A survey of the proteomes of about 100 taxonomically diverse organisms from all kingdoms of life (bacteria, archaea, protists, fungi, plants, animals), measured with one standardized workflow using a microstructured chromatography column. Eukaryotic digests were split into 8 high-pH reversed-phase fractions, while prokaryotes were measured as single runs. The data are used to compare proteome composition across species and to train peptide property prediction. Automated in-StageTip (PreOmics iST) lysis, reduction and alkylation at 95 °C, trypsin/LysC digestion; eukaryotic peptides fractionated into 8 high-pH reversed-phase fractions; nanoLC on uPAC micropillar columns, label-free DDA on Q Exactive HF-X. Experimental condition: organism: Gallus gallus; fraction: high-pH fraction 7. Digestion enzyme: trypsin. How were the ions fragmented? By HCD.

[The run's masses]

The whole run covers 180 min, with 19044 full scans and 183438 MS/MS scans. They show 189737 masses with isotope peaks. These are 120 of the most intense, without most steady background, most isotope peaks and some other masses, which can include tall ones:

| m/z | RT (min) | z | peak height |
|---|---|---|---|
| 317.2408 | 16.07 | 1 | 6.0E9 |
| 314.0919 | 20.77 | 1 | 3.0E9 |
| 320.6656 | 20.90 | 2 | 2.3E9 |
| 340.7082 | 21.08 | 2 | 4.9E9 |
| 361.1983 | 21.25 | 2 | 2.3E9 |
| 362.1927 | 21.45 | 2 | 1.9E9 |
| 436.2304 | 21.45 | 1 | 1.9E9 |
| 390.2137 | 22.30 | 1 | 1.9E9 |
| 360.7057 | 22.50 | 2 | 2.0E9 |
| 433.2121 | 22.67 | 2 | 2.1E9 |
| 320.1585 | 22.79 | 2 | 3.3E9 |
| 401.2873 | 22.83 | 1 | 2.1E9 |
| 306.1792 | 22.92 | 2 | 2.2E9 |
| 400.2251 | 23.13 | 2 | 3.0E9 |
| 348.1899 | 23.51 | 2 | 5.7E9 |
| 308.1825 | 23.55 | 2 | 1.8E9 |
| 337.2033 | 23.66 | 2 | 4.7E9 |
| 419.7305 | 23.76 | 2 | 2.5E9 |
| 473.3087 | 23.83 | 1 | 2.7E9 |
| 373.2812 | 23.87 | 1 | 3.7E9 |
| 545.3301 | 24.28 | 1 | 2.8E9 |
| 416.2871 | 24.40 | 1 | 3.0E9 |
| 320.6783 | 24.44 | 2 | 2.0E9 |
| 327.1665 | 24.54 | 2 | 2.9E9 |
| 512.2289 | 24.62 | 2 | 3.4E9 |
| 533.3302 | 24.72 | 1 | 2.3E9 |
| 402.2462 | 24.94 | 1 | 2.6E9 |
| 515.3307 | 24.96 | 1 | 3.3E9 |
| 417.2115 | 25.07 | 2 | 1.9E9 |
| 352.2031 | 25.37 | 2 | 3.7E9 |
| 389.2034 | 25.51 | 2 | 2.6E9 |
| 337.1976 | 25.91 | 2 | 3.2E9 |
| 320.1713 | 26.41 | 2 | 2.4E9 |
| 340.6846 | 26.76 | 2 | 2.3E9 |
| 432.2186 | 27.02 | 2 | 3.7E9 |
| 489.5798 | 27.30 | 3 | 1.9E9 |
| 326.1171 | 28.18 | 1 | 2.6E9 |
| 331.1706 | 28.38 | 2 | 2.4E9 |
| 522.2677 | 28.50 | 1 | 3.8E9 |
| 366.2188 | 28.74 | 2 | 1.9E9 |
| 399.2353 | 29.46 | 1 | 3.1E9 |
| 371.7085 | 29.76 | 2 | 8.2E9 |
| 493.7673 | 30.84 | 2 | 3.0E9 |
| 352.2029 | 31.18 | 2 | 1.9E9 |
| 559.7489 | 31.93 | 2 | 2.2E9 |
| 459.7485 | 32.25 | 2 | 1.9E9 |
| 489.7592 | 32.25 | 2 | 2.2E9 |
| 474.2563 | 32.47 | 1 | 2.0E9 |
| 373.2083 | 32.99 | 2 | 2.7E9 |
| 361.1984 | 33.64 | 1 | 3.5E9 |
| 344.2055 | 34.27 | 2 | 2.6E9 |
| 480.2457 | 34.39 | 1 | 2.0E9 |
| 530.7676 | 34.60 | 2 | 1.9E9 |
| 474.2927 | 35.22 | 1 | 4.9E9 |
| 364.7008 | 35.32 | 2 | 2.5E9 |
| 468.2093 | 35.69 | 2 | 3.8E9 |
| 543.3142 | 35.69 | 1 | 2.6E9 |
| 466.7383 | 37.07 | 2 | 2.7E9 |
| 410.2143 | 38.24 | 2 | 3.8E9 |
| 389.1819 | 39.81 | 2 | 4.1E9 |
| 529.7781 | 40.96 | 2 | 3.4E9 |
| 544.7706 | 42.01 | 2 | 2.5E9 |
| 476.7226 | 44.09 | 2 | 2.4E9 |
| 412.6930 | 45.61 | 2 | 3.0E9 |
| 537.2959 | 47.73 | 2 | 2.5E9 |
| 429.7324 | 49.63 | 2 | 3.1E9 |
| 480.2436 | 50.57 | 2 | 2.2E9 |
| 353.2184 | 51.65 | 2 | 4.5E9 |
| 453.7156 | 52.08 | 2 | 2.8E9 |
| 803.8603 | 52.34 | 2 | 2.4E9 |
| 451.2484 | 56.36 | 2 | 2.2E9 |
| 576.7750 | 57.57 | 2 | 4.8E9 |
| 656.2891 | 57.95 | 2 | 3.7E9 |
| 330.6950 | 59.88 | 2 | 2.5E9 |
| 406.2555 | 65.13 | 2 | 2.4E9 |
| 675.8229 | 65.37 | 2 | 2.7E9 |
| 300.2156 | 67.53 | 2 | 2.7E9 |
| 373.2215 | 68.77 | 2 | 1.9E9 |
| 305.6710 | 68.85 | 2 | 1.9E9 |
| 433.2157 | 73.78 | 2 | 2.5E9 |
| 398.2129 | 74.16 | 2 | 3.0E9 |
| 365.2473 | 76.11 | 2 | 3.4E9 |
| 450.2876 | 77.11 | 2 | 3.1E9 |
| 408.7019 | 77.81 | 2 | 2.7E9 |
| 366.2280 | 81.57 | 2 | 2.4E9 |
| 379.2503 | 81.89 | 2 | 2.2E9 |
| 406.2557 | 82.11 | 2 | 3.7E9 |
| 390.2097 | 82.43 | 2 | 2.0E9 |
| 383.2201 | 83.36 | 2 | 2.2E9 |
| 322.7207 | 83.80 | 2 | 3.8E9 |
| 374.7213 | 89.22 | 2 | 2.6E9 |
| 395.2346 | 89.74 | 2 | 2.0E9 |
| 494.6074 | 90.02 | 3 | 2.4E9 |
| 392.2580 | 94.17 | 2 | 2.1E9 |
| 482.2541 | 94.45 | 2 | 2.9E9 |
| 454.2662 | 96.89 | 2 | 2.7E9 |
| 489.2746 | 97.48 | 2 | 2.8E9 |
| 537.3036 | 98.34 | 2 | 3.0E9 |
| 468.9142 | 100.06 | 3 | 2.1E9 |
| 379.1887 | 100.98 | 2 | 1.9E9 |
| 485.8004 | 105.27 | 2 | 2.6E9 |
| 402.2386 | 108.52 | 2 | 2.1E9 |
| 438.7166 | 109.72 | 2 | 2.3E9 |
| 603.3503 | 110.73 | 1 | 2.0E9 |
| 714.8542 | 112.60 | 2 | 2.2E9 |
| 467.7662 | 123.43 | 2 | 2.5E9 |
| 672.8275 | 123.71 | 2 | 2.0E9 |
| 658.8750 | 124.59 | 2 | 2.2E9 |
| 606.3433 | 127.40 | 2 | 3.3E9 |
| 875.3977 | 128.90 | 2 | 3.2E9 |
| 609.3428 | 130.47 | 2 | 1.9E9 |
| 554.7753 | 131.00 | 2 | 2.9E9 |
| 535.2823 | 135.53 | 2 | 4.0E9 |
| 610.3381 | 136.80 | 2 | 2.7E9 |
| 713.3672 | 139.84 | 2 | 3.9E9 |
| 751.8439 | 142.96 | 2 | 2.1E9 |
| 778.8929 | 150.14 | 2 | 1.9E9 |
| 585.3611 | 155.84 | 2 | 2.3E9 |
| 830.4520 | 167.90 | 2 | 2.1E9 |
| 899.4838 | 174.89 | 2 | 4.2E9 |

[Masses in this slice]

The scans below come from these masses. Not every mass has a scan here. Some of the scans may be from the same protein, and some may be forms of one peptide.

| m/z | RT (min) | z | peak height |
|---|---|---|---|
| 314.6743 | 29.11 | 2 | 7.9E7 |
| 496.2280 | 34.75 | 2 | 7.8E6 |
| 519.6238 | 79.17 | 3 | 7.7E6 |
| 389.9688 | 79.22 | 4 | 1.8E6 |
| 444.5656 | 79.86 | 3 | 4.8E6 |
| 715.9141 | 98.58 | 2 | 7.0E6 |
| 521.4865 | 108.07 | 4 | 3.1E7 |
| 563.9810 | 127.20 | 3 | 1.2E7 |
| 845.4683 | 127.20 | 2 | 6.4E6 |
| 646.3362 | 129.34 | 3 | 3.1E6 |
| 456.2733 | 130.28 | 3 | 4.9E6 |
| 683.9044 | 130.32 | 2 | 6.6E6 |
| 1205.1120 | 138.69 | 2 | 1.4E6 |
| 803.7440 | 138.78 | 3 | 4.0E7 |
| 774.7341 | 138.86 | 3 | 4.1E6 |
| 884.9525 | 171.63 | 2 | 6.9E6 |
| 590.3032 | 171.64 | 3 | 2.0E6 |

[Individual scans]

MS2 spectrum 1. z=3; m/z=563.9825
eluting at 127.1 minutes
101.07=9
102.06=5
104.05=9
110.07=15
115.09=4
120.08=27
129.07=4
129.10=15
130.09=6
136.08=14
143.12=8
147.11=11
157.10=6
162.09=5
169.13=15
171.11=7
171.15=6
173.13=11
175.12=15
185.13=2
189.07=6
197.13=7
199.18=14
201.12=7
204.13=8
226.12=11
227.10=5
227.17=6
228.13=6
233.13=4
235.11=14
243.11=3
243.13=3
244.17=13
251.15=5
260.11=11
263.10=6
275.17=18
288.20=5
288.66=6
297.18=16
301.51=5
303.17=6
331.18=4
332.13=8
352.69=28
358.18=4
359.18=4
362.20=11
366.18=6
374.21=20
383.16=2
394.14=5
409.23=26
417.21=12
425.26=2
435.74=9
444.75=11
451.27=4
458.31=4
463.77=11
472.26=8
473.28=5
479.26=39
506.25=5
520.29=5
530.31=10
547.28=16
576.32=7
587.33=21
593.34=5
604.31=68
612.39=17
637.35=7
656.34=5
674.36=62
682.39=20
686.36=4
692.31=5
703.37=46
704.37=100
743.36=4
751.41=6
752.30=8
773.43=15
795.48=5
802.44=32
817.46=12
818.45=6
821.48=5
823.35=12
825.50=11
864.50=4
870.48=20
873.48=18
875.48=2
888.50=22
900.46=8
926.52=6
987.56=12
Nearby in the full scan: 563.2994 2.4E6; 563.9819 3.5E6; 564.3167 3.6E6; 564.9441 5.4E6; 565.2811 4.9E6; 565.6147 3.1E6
Peptide call: HLDLPQIAVVGGQSAGK
Confidence: very strong, 99%
Peak annotations: 147.11 (y1), 204.13 (y2), 275.17 (y3), 362.20 (y4), 547.28 (y6), 604.31 (y7), 703.37 (y8), 802.44 (y9), 873.48 (y10), 251.15 (b2), 366.18 (b3), 479.26 (b4), 288.66 (b5²⁺), 704.37 (b6), 352.69 (b6²⁺), 817.46 (b7), 409.23 (b7²⁺), 888.50 (b8), 444.75 (b8²⁺), 987.56 (b9), 129.10 (y1-H2O), 130.09 (y1-NH3), 686.36 (b6-H2O), 870.48 (b8-H2O), 435.74 (b8-H2O²⁺), 451.27 (a4), 129.07 (internal AG), 143.12 (internal AV-CO), 157.10 (internal VG), 171.11 (internal AV), 185.13 (internal IA), 226.12 (internal PQ), 243.11 (internal GGQ), 101.07 (Imm-Q), 110.07 (Imm-H)

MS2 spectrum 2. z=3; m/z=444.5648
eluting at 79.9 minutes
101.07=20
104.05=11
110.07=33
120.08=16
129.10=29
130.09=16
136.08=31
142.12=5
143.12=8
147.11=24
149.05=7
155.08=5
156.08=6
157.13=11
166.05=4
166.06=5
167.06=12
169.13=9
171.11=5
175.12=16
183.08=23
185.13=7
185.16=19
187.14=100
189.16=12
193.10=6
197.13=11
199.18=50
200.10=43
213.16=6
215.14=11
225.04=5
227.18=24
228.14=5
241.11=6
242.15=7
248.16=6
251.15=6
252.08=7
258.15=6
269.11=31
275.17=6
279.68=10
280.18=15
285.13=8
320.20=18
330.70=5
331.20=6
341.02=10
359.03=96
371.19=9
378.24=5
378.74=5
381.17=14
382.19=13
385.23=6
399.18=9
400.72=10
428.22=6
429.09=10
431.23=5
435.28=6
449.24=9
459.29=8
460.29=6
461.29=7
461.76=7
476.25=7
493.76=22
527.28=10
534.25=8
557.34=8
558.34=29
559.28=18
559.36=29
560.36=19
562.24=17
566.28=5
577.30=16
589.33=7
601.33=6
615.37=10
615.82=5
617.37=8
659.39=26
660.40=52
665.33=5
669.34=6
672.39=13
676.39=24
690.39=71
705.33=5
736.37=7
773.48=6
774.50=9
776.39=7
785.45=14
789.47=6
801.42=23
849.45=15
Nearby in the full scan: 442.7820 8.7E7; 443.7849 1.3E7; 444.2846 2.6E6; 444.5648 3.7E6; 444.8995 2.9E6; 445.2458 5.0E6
Peptide call: TIMHLM[Oxidation]INNTK
Confidence: very strong, 99%
Peak annotations: 147.11 (y1), 248.16 (y2), 476.25 (y4), 589.33 (y5), 736.37 (y6), 849.45 (y7), 493.76 (y8²⁺), 559.28 (y9²⁺), 615.82 (y10²⁺), 215.14 (b2), 129.10 (y1-H2O), 130.09 (y1-NH3), 785.45 (y7-CH4SO), 461.76 (y8-CH4SO²⁺), 527.28 (y9-CH4SO²⁺), 197.13 (b2-H2O), 187.14 (a2), 382.19 (internal IMH), 104.05 (Imm-M), 110.07 (Imm-H)

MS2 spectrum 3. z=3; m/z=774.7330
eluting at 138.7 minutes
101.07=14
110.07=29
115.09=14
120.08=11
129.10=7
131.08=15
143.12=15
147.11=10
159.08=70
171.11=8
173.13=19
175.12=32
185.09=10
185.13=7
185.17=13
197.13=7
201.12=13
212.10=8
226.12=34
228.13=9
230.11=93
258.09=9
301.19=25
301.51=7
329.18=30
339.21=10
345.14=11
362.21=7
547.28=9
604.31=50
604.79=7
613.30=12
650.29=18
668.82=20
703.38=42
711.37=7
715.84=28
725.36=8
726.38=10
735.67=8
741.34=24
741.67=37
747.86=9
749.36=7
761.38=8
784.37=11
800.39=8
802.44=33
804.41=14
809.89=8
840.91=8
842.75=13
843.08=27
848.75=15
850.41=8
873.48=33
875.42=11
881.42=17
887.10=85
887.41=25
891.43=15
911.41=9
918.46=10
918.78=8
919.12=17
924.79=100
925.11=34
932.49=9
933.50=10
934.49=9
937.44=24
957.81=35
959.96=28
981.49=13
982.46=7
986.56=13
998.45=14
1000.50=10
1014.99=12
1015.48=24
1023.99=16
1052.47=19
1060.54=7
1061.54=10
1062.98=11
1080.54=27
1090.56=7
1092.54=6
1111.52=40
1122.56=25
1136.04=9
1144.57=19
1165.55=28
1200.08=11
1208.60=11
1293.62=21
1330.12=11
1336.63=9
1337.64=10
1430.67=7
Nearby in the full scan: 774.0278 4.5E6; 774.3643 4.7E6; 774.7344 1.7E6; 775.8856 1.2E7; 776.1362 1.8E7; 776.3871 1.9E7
Relative to scan 1, this peptide measures about 632.25 Da heavier. The peaks in common include that scan's y1, y4, y6, y7, y8, y9 and y10. Shifted by that mass, divided by the ion's charge: scan 1's b3 to 998.45 (b9 here), b4 to 1111.52 (b10 here), b5²⁺ to 604.79 (b11²⁺ here), b6 to 1336.63 (b12 here), b6²⁺ to 668.82 (b12²⁺ here).
Peptide call: SIGQSC[Carbamidomethyl]HLDLPQIAVVGGQSAGK
Confidence: very strong, 98%
Peak annotations: 147.11 (y1), 362.21 (y4), 547.28 (y6), 604.31 (y7), 703.38 (y8), 802.44 (y9), 873.48 (y10), 986.56 (y11), 1061.54 (y21²⁺), 201.12 (b2), 998.45 (b9), 1111.52 (b10), 604.79 (b11²⁺), 1336.63 (b12), 668.82 (b12²⁺), 725.36 (b13²⁺), 129.10 (y1-H2O), 173.13 (a2), 339.21 (internal LPQ), 101.07 (Imm-Q), 110.07 (Imm-H), 1337.64 (b12 iso1)

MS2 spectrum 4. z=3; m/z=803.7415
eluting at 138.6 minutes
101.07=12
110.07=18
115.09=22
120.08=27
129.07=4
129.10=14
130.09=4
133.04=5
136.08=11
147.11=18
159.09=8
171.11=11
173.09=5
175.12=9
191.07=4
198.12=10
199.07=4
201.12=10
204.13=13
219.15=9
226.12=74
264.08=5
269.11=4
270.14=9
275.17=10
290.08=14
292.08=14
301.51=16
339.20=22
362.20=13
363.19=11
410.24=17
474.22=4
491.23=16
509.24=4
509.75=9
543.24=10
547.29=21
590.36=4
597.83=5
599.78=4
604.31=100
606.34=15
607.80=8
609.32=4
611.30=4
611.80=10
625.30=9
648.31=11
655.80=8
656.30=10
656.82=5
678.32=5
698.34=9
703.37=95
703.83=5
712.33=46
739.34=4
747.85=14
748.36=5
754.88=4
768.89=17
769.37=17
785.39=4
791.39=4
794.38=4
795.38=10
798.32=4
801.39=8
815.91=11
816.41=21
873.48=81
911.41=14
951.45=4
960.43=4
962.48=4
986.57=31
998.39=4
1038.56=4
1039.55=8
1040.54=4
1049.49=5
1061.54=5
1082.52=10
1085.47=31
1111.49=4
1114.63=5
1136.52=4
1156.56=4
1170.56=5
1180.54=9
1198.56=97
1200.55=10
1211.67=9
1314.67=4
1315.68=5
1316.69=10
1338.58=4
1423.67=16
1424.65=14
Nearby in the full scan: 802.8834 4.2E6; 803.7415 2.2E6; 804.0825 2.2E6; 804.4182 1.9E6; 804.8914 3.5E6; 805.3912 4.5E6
Relative to scan 3, this peptide measures about 87.03 Da heavier. Recurring here: that scan's y1, y4, y6, y7, y8, y10, y11 and y21²⁺. Moved by the same mass, divided by the ion's charge: scan 3's b9 to 1085.47 (b10 here), b10 to 1198.56 (b11 here), b11²⁺ to 648.31 (b12²⁺ here), b12 to 1423.67 (b13 here), b12²⁺ to 712.33 (b13²⁺ here).
Peptide call: SSIGQSC[Carbamidomethyl]HLDLPQIAVVGGQSAGK
Confidence: very strong, 99%
Peak annotations: 147.11 (y1), 204.13 (y2), 275.17 (y3), 362.20 (y4), 547.29 (y6), 604.31 (y7), 703.37 (y8), 873.48 (y10), 986.57 (y11), 1114.63 (y12), 1211.67 (y13), 606.34 (y13²⁺), 1061.54 (y21²⁺), 1085.47 (b10), 543.24 (b10²⁺), 1198.56 (b11), 599.78 (b11²⁺), 648.31 (b12²⁺), 1423.67 (b13), 712.33 (b13²⁺), 768.89 (b14²⁺), 129.10 (y1-H2O), 130.09 (y1-NH3), 173.09 (y4-NH3²⁺), 597.83 (y13-NH3²⁺), 270.14 (b3-H2O), 1180.54 (b11-H2O), 703.83 (b13-NH3²⁺), 1170.56 (a11), 129.07 (internal AG), 171.11 (internal IG), 198.12 (internal PQ-CO), 201.12 (internal SI), 226.12 (internal PQ), 339.20 (internal LPQ), 410.24 (internal PQIA), 101.07 (Imm-Q), 110.07 (Imm-H), 133.04 (Imm-C(cam))

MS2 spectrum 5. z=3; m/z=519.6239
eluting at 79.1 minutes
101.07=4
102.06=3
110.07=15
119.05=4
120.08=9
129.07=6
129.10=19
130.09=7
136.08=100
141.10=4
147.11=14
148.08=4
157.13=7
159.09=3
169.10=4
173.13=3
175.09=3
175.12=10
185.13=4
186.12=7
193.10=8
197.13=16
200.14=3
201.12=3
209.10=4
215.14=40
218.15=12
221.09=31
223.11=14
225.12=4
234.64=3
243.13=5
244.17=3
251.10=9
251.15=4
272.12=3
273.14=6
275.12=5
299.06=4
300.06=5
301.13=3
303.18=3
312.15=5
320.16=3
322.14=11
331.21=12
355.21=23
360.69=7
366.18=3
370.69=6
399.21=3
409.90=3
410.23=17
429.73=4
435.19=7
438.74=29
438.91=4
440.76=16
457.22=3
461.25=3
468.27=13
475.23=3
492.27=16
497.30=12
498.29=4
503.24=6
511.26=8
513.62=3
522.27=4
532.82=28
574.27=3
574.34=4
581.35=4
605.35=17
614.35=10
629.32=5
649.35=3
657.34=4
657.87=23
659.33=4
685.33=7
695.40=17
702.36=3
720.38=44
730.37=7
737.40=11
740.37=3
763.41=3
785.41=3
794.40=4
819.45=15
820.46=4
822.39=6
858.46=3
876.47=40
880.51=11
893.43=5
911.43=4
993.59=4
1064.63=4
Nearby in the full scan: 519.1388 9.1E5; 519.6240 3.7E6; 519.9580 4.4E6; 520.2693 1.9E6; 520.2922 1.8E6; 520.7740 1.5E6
Peptide call: EISYAIK[Carbamidomethyl]NIHGVR
Confidence: strong, 90%
Peak annotations: 175.12 (y1), 331.21 (y3), 468.27 (y4), 234.64 (y4²⁺), 581.35 (y5), 695.40 (y6), 880.51 (y7), 440.76 (y7²⁺), 993.59 (y8), 497.30 (y8²⁺), 1064.63 (y9), 532.82 (y9²⁺), 614.35 (y10²⁺), 409.90 (y10³⁺), 657.87 (y11²⁺), 438.91 (y11³⁺), 243.13 (b2), 649.35 (y11-NH3²⁺), 225.12 (b2-H2O), 102.06 (a1), 215.14 (a2), 513.62 (precursor-H2O³⁺), 322.14 (internal SYA), 110.07 (Imm-H), 136.08 (Imm-Y)

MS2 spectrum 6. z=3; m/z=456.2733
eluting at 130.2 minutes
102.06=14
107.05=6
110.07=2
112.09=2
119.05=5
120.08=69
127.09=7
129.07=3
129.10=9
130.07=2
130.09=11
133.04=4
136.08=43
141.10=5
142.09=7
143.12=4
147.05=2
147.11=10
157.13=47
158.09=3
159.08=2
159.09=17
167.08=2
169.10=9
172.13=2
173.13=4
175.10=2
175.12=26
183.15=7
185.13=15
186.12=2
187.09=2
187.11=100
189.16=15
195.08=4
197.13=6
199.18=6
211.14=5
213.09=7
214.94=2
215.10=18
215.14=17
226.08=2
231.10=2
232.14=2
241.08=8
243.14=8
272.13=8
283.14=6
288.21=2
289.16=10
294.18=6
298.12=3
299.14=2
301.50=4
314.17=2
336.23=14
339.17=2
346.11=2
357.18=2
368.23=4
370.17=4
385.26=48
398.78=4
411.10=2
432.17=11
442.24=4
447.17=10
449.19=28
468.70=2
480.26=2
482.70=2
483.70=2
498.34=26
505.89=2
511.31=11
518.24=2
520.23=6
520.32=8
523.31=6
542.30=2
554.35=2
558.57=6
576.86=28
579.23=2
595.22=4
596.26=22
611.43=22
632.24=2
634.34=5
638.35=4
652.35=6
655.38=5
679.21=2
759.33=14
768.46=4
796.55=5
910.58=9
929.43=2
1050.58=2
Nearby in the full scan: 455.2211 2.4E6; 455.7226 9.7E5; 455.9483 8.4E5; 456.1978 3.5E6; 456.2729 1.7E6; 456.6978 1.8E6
Peptide call: DVLENK[Carbamidomethyl]LLPLR
Confidence: strong, 90%
Peak annotations: 175.12 (y1), 288.21 (y2), 385.26 (y3), 498.34 (y4), 611.43 (y5), 796.55 (y6), 398.78 (y6²⁺), 910.58 (y7), 520.32 (y8²⁺), 576.86 (y9²⁺), 215.10 (b2), 158.09 (y1-NH3), 368.23 (y3-NH3), 511.31 (y8-H2O²⁺), 187.11 (a2), 339.17 (internal LEN-H2O), 357.18 (internal LEN), 542.30 (internal LENK[Carbamidomethyl]), 102.06 (Imm-E), 112.09 (Imm-R-NH3)

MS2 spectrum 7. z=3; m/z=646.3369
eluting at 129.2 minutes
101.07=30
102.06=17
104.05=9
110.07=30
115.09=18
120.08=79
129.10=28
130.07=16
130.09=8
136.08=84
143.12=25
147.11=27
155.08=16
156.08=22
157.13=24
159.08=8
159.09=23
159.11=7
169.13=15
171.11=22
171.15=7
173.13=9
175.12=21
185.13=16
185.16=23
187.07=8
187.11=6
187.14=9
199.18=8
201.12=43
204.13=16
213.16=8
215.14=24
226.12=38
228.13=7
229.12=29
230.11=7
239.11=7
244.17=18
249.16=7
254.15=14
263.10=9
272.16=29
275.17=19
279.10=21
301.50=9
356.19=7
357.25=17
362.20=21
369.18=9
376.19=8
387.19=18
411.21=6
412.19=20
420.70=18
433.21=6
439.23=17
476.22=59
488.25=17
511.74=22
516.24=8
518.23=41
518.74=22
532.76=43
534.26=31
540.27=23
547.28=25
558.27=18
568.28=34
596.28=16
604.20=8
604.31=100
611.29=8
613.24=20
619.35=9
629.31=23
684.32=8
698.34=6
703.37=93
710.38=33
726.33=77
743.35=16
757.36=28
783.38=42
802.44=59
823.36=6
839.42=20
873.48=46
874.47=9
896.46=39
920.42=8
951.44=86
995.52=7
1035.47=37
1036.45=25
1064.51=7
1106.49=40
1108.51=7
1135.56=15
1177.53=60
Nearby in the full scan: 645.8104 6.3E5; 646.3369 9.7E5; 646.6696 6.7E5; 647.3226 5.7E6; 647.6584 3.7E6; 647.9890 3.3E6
Relative to scan 1, the neutral mass is about 247.06 Da heavier. Recurring here: that scan's y2, y3, y4, y6, y7, y8, y9 and y10. Shifted by that mass, divided by the ion's charge: scan 1's b3 to 613.24 (b5 here), b4 to 726.33 (b6 here), b5²⁺ to 412.19 (b7²⁺ here), b6 to 951.44 (b8 here), b6²⁺ to 476.22 (b8²⁺ here).
Peptide call: SC[Carbamidomethyl]HLDLPQIAVVGGQSAGK
Confidence: very strong, 99%
Peak annotations: 147.11 (y1), 204.13 (y2), 275.17 (y3), 362.20 (y4), 547.28 (y6), 604.31 (y7), 703.37 (y8), 802.44 (y9), 873.48 (y10), 613.24 (b5), 726.33 (b6), 412.19 (b7²⁺), 951.44 (b8), 476.22 (b8²⁺), 1064.51 (b9), 532.76 (b9²⁺), 1135.56 (b10), 568.28 (b10²⁺), 129.10 (y1-H2O), 130.09 (y1-NH3), 187.11 (y2-NH3), 101.07 (Imm-Q), 110.07 (Imm-H)

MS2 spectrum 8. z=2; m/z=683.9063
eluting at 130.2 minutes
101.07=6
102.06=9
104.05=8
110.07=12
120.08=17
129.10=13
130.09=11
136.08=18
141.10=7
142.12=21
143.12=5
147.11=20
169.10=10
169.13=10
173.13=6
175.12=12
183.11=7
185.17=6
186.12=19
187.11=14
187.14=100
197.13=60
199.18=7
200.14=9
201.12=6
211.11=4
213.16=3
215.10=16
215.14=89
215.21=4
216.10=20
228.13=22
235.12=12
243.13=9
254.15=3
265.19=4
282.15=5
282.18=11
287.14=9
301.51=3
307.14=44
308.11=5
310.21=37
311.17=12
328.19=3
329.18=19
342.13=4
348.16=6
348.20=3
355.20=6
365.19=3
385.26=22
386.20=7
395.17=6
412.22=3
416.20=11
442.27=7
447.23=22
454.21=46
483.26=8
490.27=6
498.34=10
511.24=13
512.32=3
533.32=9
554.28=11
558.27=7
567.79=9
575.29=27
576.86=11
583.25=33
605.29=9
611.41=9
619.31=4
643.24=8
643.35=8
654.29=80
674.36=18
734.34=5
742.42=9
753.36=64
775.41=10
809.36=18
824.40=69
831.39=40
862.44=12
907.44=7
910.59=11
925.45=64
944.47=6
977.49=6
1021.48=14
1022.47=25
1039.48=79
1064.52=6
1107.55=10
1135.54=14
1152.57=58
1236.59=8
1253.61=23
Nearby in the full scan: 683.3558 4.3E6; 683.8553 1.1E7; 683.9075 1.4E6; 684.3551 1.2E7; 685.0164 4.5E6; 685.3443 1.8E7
Peptide call: DVLENK[Carbamidomethyl]LLPLR
Confidence: very weak, 35%
Also possible: something unlisted - moderate, 65%
Peak annotations: 175.12 (y1), 385.26 (y3), 498.34 (y4), 910.59 (y7), 576.86 (y9²⁺), 215.10 (b2), 328.19 (b3), 187.11 (a2), 102.06 (Imm-E)

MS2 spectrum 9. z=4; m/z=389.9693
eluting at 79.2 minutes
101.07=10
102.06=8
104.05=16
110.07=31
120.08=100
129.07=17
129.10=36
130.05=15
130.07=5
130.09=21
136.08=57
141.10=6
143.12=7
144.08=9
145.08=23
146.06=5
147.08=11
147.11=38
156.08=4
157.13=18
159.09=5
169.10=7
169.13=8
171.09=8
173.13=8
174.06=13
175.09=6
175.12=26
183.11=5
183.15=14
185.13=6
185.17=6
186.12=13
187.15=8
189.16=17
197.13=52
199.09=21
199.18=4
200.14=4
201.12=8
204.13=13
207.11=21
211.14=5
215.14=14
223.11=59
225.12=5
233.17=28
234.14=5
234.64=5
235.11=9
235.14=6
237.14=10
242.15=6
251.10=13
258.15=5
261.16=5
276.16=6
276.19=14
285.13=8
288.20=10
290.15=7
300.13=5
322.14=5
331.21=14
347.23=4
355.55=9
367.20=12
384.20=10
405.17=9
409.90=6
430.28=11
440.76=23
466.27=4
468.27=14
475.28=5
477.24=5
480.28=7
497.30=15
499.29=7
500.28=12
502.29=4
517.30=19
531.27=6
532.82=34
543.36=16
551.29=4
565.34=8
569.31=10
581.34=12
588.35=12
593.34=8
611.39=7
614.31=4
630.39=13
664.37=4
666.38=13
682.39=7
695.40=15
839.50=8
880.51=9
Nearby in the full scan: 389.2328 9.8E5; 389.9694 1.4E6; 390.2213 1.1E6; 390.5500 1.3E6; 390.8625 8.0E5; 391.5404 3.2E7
Same neutral mass as scan 5, in a different charge state and at about the same time. Recurring here: that scan's y4, y4²⁺, y6, y7, y7²⁺, y8²⁺, y9²⁺ and y10³⁺.
Peptide call: EISYAIK[Carbamidomethyl]NIHGVR
Confidence: strong, 90%
Peak annotations: 175.12 (y1), 331.21 (y3), 468.27 (y4), 234.64 (y4²⁺), 695.40 (y6), 880.51 (y7), 440.76 (y7²⁺), 497.30 (y8²⁺), 532.82 (y9²⁺), 355.55 (y9³⁺), 409.90 (y10³⁺), 225.12 (b2-H2O), 102.06 (a1), 215.14 (a2), 322.14 (internal SYA), 110.07 (Imm-H), 136.08 (Imm-Y)

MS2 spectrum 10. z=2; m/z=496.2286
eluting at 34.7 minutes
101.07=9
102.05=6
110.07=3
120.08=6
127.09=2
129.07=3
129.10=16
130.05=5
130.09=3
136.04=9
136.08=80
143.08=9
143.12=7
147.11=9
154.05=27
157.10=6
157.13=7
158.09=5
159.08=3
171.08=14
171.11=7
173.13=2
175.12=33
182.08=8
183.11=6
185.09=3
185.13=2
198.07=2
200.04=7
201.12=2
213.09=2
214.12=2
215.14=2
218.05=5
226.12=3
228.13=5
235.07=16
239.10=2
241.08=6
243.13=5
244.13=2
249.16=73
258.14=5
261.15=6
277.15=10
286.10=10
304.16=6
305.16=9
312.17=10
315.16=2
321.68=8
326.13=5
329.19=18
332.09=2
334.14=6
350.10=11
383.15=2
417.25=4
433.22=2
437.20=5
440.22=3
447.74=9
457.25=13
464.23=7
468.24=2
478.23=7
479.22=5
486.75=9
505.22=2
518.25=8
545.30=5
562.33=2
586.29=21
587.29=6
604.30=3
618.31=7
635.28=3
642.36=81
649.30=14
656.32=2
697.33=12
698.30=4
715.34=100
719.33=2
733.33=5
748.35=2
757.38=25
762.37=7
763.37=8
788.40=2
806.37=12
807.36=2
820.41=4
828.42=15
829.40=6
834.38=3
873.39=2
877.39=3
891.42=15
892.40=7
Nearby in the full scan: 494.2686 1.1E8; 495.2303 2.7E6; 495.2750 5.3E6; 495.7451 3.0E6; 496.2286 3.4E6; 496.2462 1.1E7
Peptide call: SM[Oxidation]DPQLER
Confidence: very strong, 99%
Peak annotations: 175.12 (y1), 304.16 (y2), 417.25 (y3), 545.30 (y4), 642.36 (y5), 321.68 (y5²⁺), 757.38 (y6), 235.07 (b2), 350.10 (b3), 158.09 (y1-NH3), 171.08 (b2-CH4SO), 286.10 (b3-CH4SO), 332.09 (b3-H2O), 383.15 (b4-CH4SO), 101.07 (Imm-Q), 102.05 (Imm-E)

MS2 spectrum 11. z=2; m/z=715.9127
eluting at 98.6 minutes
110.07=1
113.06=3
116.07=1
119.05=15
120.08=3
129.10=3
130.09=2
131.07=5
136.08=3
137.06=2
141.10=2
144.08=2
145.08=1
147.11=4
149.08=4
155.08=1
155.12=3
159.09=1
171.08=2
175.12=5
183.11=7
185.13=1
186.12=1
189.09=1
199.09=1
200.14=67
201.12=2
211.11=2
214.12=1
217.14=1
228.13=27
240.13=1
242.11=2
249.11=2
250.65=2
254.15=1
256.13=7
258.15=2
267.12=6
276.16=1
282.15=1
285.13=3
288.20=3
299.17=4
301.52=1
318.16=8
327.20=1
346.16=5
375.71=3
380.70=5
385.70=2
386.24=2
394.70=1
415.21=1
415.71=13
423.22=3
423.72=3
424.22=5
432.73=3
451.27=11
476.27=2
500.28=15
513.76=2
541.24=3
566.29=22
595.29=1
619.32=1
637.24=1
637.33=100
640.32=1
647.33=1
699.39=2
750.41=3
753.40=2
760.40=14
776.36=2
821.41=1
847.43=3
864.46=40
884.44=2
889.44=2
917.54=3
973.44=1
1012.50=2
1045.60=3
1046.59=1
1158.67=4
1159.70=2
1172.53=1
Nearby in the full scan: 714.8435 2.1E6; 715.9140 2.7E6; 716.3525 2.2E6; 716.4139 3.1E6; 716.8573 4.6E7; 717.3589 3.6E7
Peptide call: SK[Carbamidomethyl]LQSQLLSLEK
Confidence: very weak, 35%
Also possible: [Carbamidomethyl]-SKLQSQLLSLEK - very weak, 5%; something unlisted - weak, 60%
The site of the modification is ambiguous.
Peak annotations, assuming the first: 147.11 (y1), 276.16 (y2), 476.27 (y4), 917.54 (y8), 1045.60 (y9), 1158.67 (y10), 386.24 (b3), 129.10 (y1-H2O), 130.09 (y1-NH3), 258.15 (y2-H2O), 256.13 (b2-NH3)

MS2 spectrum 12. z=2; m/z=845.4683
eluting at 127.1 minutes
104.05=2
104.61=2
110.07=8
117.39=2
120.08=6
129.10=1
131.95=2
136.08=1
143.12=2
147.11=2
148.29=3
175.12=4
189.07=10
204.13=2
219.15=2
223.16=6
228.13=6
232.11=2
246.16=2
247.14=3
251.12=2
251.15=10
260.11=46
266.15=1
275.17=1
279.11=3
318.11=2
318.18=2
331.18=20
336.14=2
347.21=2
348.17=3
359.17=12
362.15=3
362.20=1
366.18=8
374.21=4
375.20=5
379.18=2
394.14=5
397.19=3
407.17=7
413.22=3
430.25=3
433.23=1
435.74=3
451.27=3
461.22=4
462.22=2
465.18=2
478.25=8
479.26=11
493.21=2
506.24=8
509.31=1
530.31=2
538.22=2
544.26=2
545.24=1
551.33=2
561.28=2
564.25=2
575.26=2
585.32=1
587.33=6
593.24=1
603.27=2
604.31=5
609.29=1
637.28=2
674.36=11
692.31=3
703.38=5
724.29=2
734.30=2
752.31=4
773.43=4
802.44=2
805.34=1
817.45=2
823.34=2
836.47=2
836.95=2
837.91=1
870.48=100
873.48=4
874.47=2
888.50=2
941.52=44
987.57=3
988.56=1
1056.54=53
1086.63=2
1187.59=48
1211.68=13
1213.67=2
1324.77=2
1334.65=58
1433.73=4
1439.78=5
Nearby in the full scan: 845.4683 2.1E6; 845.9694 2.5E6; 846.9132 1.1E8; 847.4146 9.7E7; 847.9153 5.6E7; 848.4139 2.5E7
The same neutral mass as scan 1, at another charge and at about the same time. Shared peaks include scan 1's y1, y2, y3, y4, y7, y8, y9 and y10.
Peptide call: HLDLPQIAVVGGQSAGK
Confidence: very strong, 99%
Peak annotations: 147.11 (y1), 204.13 (y2), 275.17 (y3), 362.20 (y4), 604.31 (y7), 703.38 (y8), 802.44 (y9), 873.48 (y10), 1211.68 (y13), 1324.77 (y14), 1439.78 (y15), 251.15 (b2), 366.18 (b3), 479.26 (b4), 817.45 (b7), 888.50 (b8), 987.57 (b9), 1086.63 (b10), 129.10 (y1-H2O), 348.17 (b3-H2O), 870.48 (b8-H2O), 435.74 (b8-H2O²⁺), 223.16 (a2), 451.27 (a4), 836.47 (precursor-H2O²⁺), 836.95 (precursor-NH3²⁺), 509.31 (internal PQIAV), 110.07 (Imm-H)

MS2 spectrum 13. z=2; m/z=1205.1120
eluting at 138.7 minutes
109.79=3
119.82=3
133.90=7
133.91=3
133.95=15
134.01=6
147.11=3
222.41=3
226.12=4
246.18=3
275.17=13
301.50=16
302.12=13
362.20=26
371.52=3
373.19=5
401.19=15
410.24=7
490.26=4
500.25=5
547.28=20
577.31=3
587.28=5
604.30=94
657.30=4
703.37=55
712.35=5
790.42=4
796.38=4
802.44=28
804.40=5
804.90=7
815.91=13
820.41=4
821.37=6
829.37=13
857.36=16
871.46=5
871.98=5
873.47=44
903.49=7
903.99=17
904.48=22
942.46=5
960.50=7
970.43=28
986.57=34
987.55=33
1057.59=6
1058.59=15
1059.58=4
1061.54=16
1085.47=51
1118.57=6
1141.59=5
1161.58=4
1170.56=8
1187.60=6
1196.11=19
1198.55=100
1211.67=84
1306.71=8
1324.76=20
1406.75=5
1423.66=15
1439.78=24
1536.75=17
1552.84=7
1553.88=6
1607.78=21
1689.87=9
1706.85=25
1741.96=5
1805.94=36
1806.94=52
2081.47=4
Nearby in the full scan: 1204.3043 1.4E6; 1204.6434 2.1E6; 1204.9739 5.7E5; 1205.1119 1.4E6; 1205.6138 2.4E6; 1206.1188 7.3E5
Same neutral mass as scan 4, in a different charge state and at about the same time. The peaks in common include that scan's y4, y6, y7, y8, y10, y11, y13 and y21²⁺.
Peptide call: SSIGQSC[Carbamidomethyl]HLDLPQIAVVGGQSAGK
Confidence: very strong, 99%
Peak annotations: 147.11 (y1), 275.17 (y3), 362.20 (y4), 490.26 (y5), 547.28 (y6), 604.30 (y7), 703.37 (y8), 802.44 (y9), 873.47 (y10), 986.57 (y11), 1211.67 (y13), 1324.76 (y14), 1439.78 (y15), 1061.54 (y21²⁺), 1161.58 (y23²⁺), 857.36 (b8), 970.43 (b9), 1085.47 (b10), 1198.55 (b11), 1423.66 (b13), 1536.75 (b14), 1607.78 (b15), 804.40 (b15²⁺), 1706.85 (b16), 1805.94 (b17), 587.28 (y7-NH3), 1170.56 (a11), 1196.11 (precursor-H2O²⁺), 226.12 (internal PQ), 410.24 (internal PQIA), 804.90 (b15²⁺ iso1), 1806.94 (b17 iso1)

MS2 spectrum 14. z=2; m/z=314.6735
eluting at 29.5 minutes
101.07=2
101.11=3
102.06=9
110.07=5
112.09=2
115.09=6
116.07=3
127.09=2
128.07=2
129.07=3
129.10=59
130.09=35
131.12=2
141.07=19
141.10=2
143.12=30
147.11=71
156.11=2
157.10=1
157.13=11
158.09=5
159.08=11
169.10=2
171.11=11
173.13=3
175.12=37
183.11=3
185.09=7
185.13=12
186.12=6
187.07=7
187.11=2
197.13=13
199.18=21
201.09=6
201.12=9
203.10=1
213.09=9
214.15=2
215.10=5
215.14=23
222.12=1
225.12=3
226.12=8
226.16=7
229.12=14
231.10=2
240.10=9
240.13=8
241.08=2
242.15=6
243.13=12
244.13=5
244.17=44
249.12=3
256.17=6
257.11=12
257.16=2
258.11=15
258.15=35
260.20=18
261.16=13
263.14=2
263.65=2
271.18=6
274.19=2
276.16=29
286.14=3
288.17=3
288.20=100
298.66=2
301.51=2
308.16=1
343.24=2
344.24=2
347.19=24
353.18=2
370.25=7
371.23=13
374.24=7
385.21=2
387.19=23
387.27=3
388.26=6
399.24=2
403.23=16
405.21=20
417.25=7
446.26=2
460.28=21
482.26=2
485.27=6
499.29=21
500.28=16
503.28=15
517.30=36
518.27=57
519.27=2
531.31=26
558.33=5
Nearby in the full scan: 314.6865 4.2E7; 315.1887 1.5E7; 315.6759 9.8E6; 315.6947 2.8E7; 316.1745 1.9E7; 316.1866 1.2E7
Peptide call: unknown

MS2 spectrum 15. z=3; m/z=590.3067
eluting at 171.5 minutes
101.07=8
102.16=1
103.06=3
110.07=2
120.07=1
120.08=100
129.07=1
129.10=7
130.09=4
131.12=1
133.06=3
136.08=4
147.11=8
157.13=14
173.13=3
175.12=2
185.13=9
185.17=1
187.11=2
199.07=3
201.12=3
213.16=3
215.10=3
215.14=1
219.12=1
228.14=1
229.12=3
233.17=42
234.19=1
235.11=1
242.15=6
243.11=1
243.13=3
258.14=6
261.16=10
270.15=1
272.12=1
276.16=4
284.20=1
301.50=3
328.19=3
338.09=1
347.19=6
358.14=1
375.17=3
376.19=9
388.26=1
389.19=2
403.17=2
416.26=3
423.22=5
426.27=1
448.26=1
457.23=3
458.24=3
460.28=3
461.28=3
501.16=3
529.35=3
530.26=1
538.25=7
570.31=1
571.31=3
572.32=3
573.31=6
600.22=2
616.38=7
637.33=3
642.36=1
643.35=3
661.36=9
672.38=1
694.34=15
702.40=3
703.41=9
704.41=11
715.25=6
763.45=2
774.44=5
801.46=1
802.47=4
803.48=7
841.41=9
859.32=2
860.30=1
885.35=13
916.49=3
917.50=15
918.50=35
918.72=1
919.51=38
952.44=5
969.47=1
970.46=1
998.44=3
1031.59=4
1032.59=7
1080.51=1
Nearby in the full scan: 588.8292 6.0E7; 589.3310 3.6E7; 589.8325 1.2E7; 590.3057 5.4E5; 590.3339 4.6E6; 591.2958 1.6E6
Peptide call: ALLQM[Oxidation]VQQFGVDFEK
Confidence: strong, 90%
Peak annotations: 147.11 (y1), 276.16 (y2), 423.22 (y3), 538.25 (y4), 637.33 (y5), 694.34 (y6), 841.41 (y7), 969.47 (y8), 185.13 (b2), 426.27 (b4), 573.31 (b5), 672.38 (b6), 129.10 (y1-H2O), 130.09 (y1-NH3), 258.14 (y2-H2O), 952.44 (y8-NH3), 157.13 (a2), 272.12 (internal GVD), 375.17 (internal QM[Oxidation]V), 389.19 (internal LQM[Oxidation]), 101.07 (Imm-Q), 120.08 (Imm-F)

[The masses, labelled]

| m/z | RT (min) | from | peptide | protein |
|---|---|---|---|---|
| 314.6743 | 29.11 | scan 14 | unlabelled | - |
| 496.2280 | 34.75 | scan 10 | SM[Oxidation]DPQLER | DNM2 (or a close relative) |
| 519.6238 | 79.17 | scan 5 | EISYAIK[Carbamidomethyl]NIHGVR | DNM2 |
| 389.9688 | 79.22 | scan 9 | EISYAIK[Carbamidomethyl]NIHGVR | DNM2 |
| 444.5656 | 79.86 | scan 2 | TIMHLM[Oxidation]INNTK | DNM2 (or a close relative) |
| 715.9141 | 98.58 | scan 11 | SK[Carbamidomethyl]LQSQLLSLEK (only a guess) | DNM2, if the peptide is right |
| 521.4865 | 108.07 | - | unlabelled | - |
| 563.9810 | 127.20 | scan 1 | HLDLPQIAVVGGQSAGK | DNM2 |
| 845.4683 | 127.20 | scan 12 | HLDLPQIAVVGGQSAGK | DNM2 |
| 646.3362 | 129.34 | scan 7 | SC[Carbamidomethyl]HLDLPQIAVVGGQSAGK | DNM2 |
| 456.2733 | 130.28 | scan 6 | DVLENK[Carbamidomethyl]LLPLR | DNM2 (or a close relative) |
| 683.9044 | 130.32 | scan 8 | DVLENK[Carbamidomethyl]LLPLR (only a guess) | DNM2 (or a close relative), if the peptide is right |
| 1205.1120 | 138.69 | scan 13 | SSIGQSC[Carbamidomethyl]HLDLPQIAVVGGQSAGK | DNM2 |
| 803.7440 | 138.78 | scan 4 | SSIGQSC[Carbamidomethyl]HLDLPQIAVVGGQSAGK | DNM2 |
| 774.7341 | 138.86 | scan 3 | SIGQSC[Carbamidomethyl]HLDLPQIAVVGGQSAGK | DNM2 |
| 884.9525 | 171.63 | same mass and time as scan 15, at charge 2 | ALLQM[Oxidation]VQQFGVDFEK | DNM2 |
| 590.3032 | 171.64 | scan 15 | ALLQM[Oxidation]VQQFGVDFEK | DNM2 |

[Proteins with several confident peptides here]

- Scans 1, 2, 3, 4, 5, 6, 7, 9, 10, 12, 13 and 15: 9 peptides of Dynamin-2 (DNM2, P50570, Homo sapiens). These scans cover residues 21-44, 218-228, 328-342, 387-399, 644-651 and 678-688 of its 870 residues. 3 of the peptides could also come from a close relative. Scans 8 and 11 may belong here too.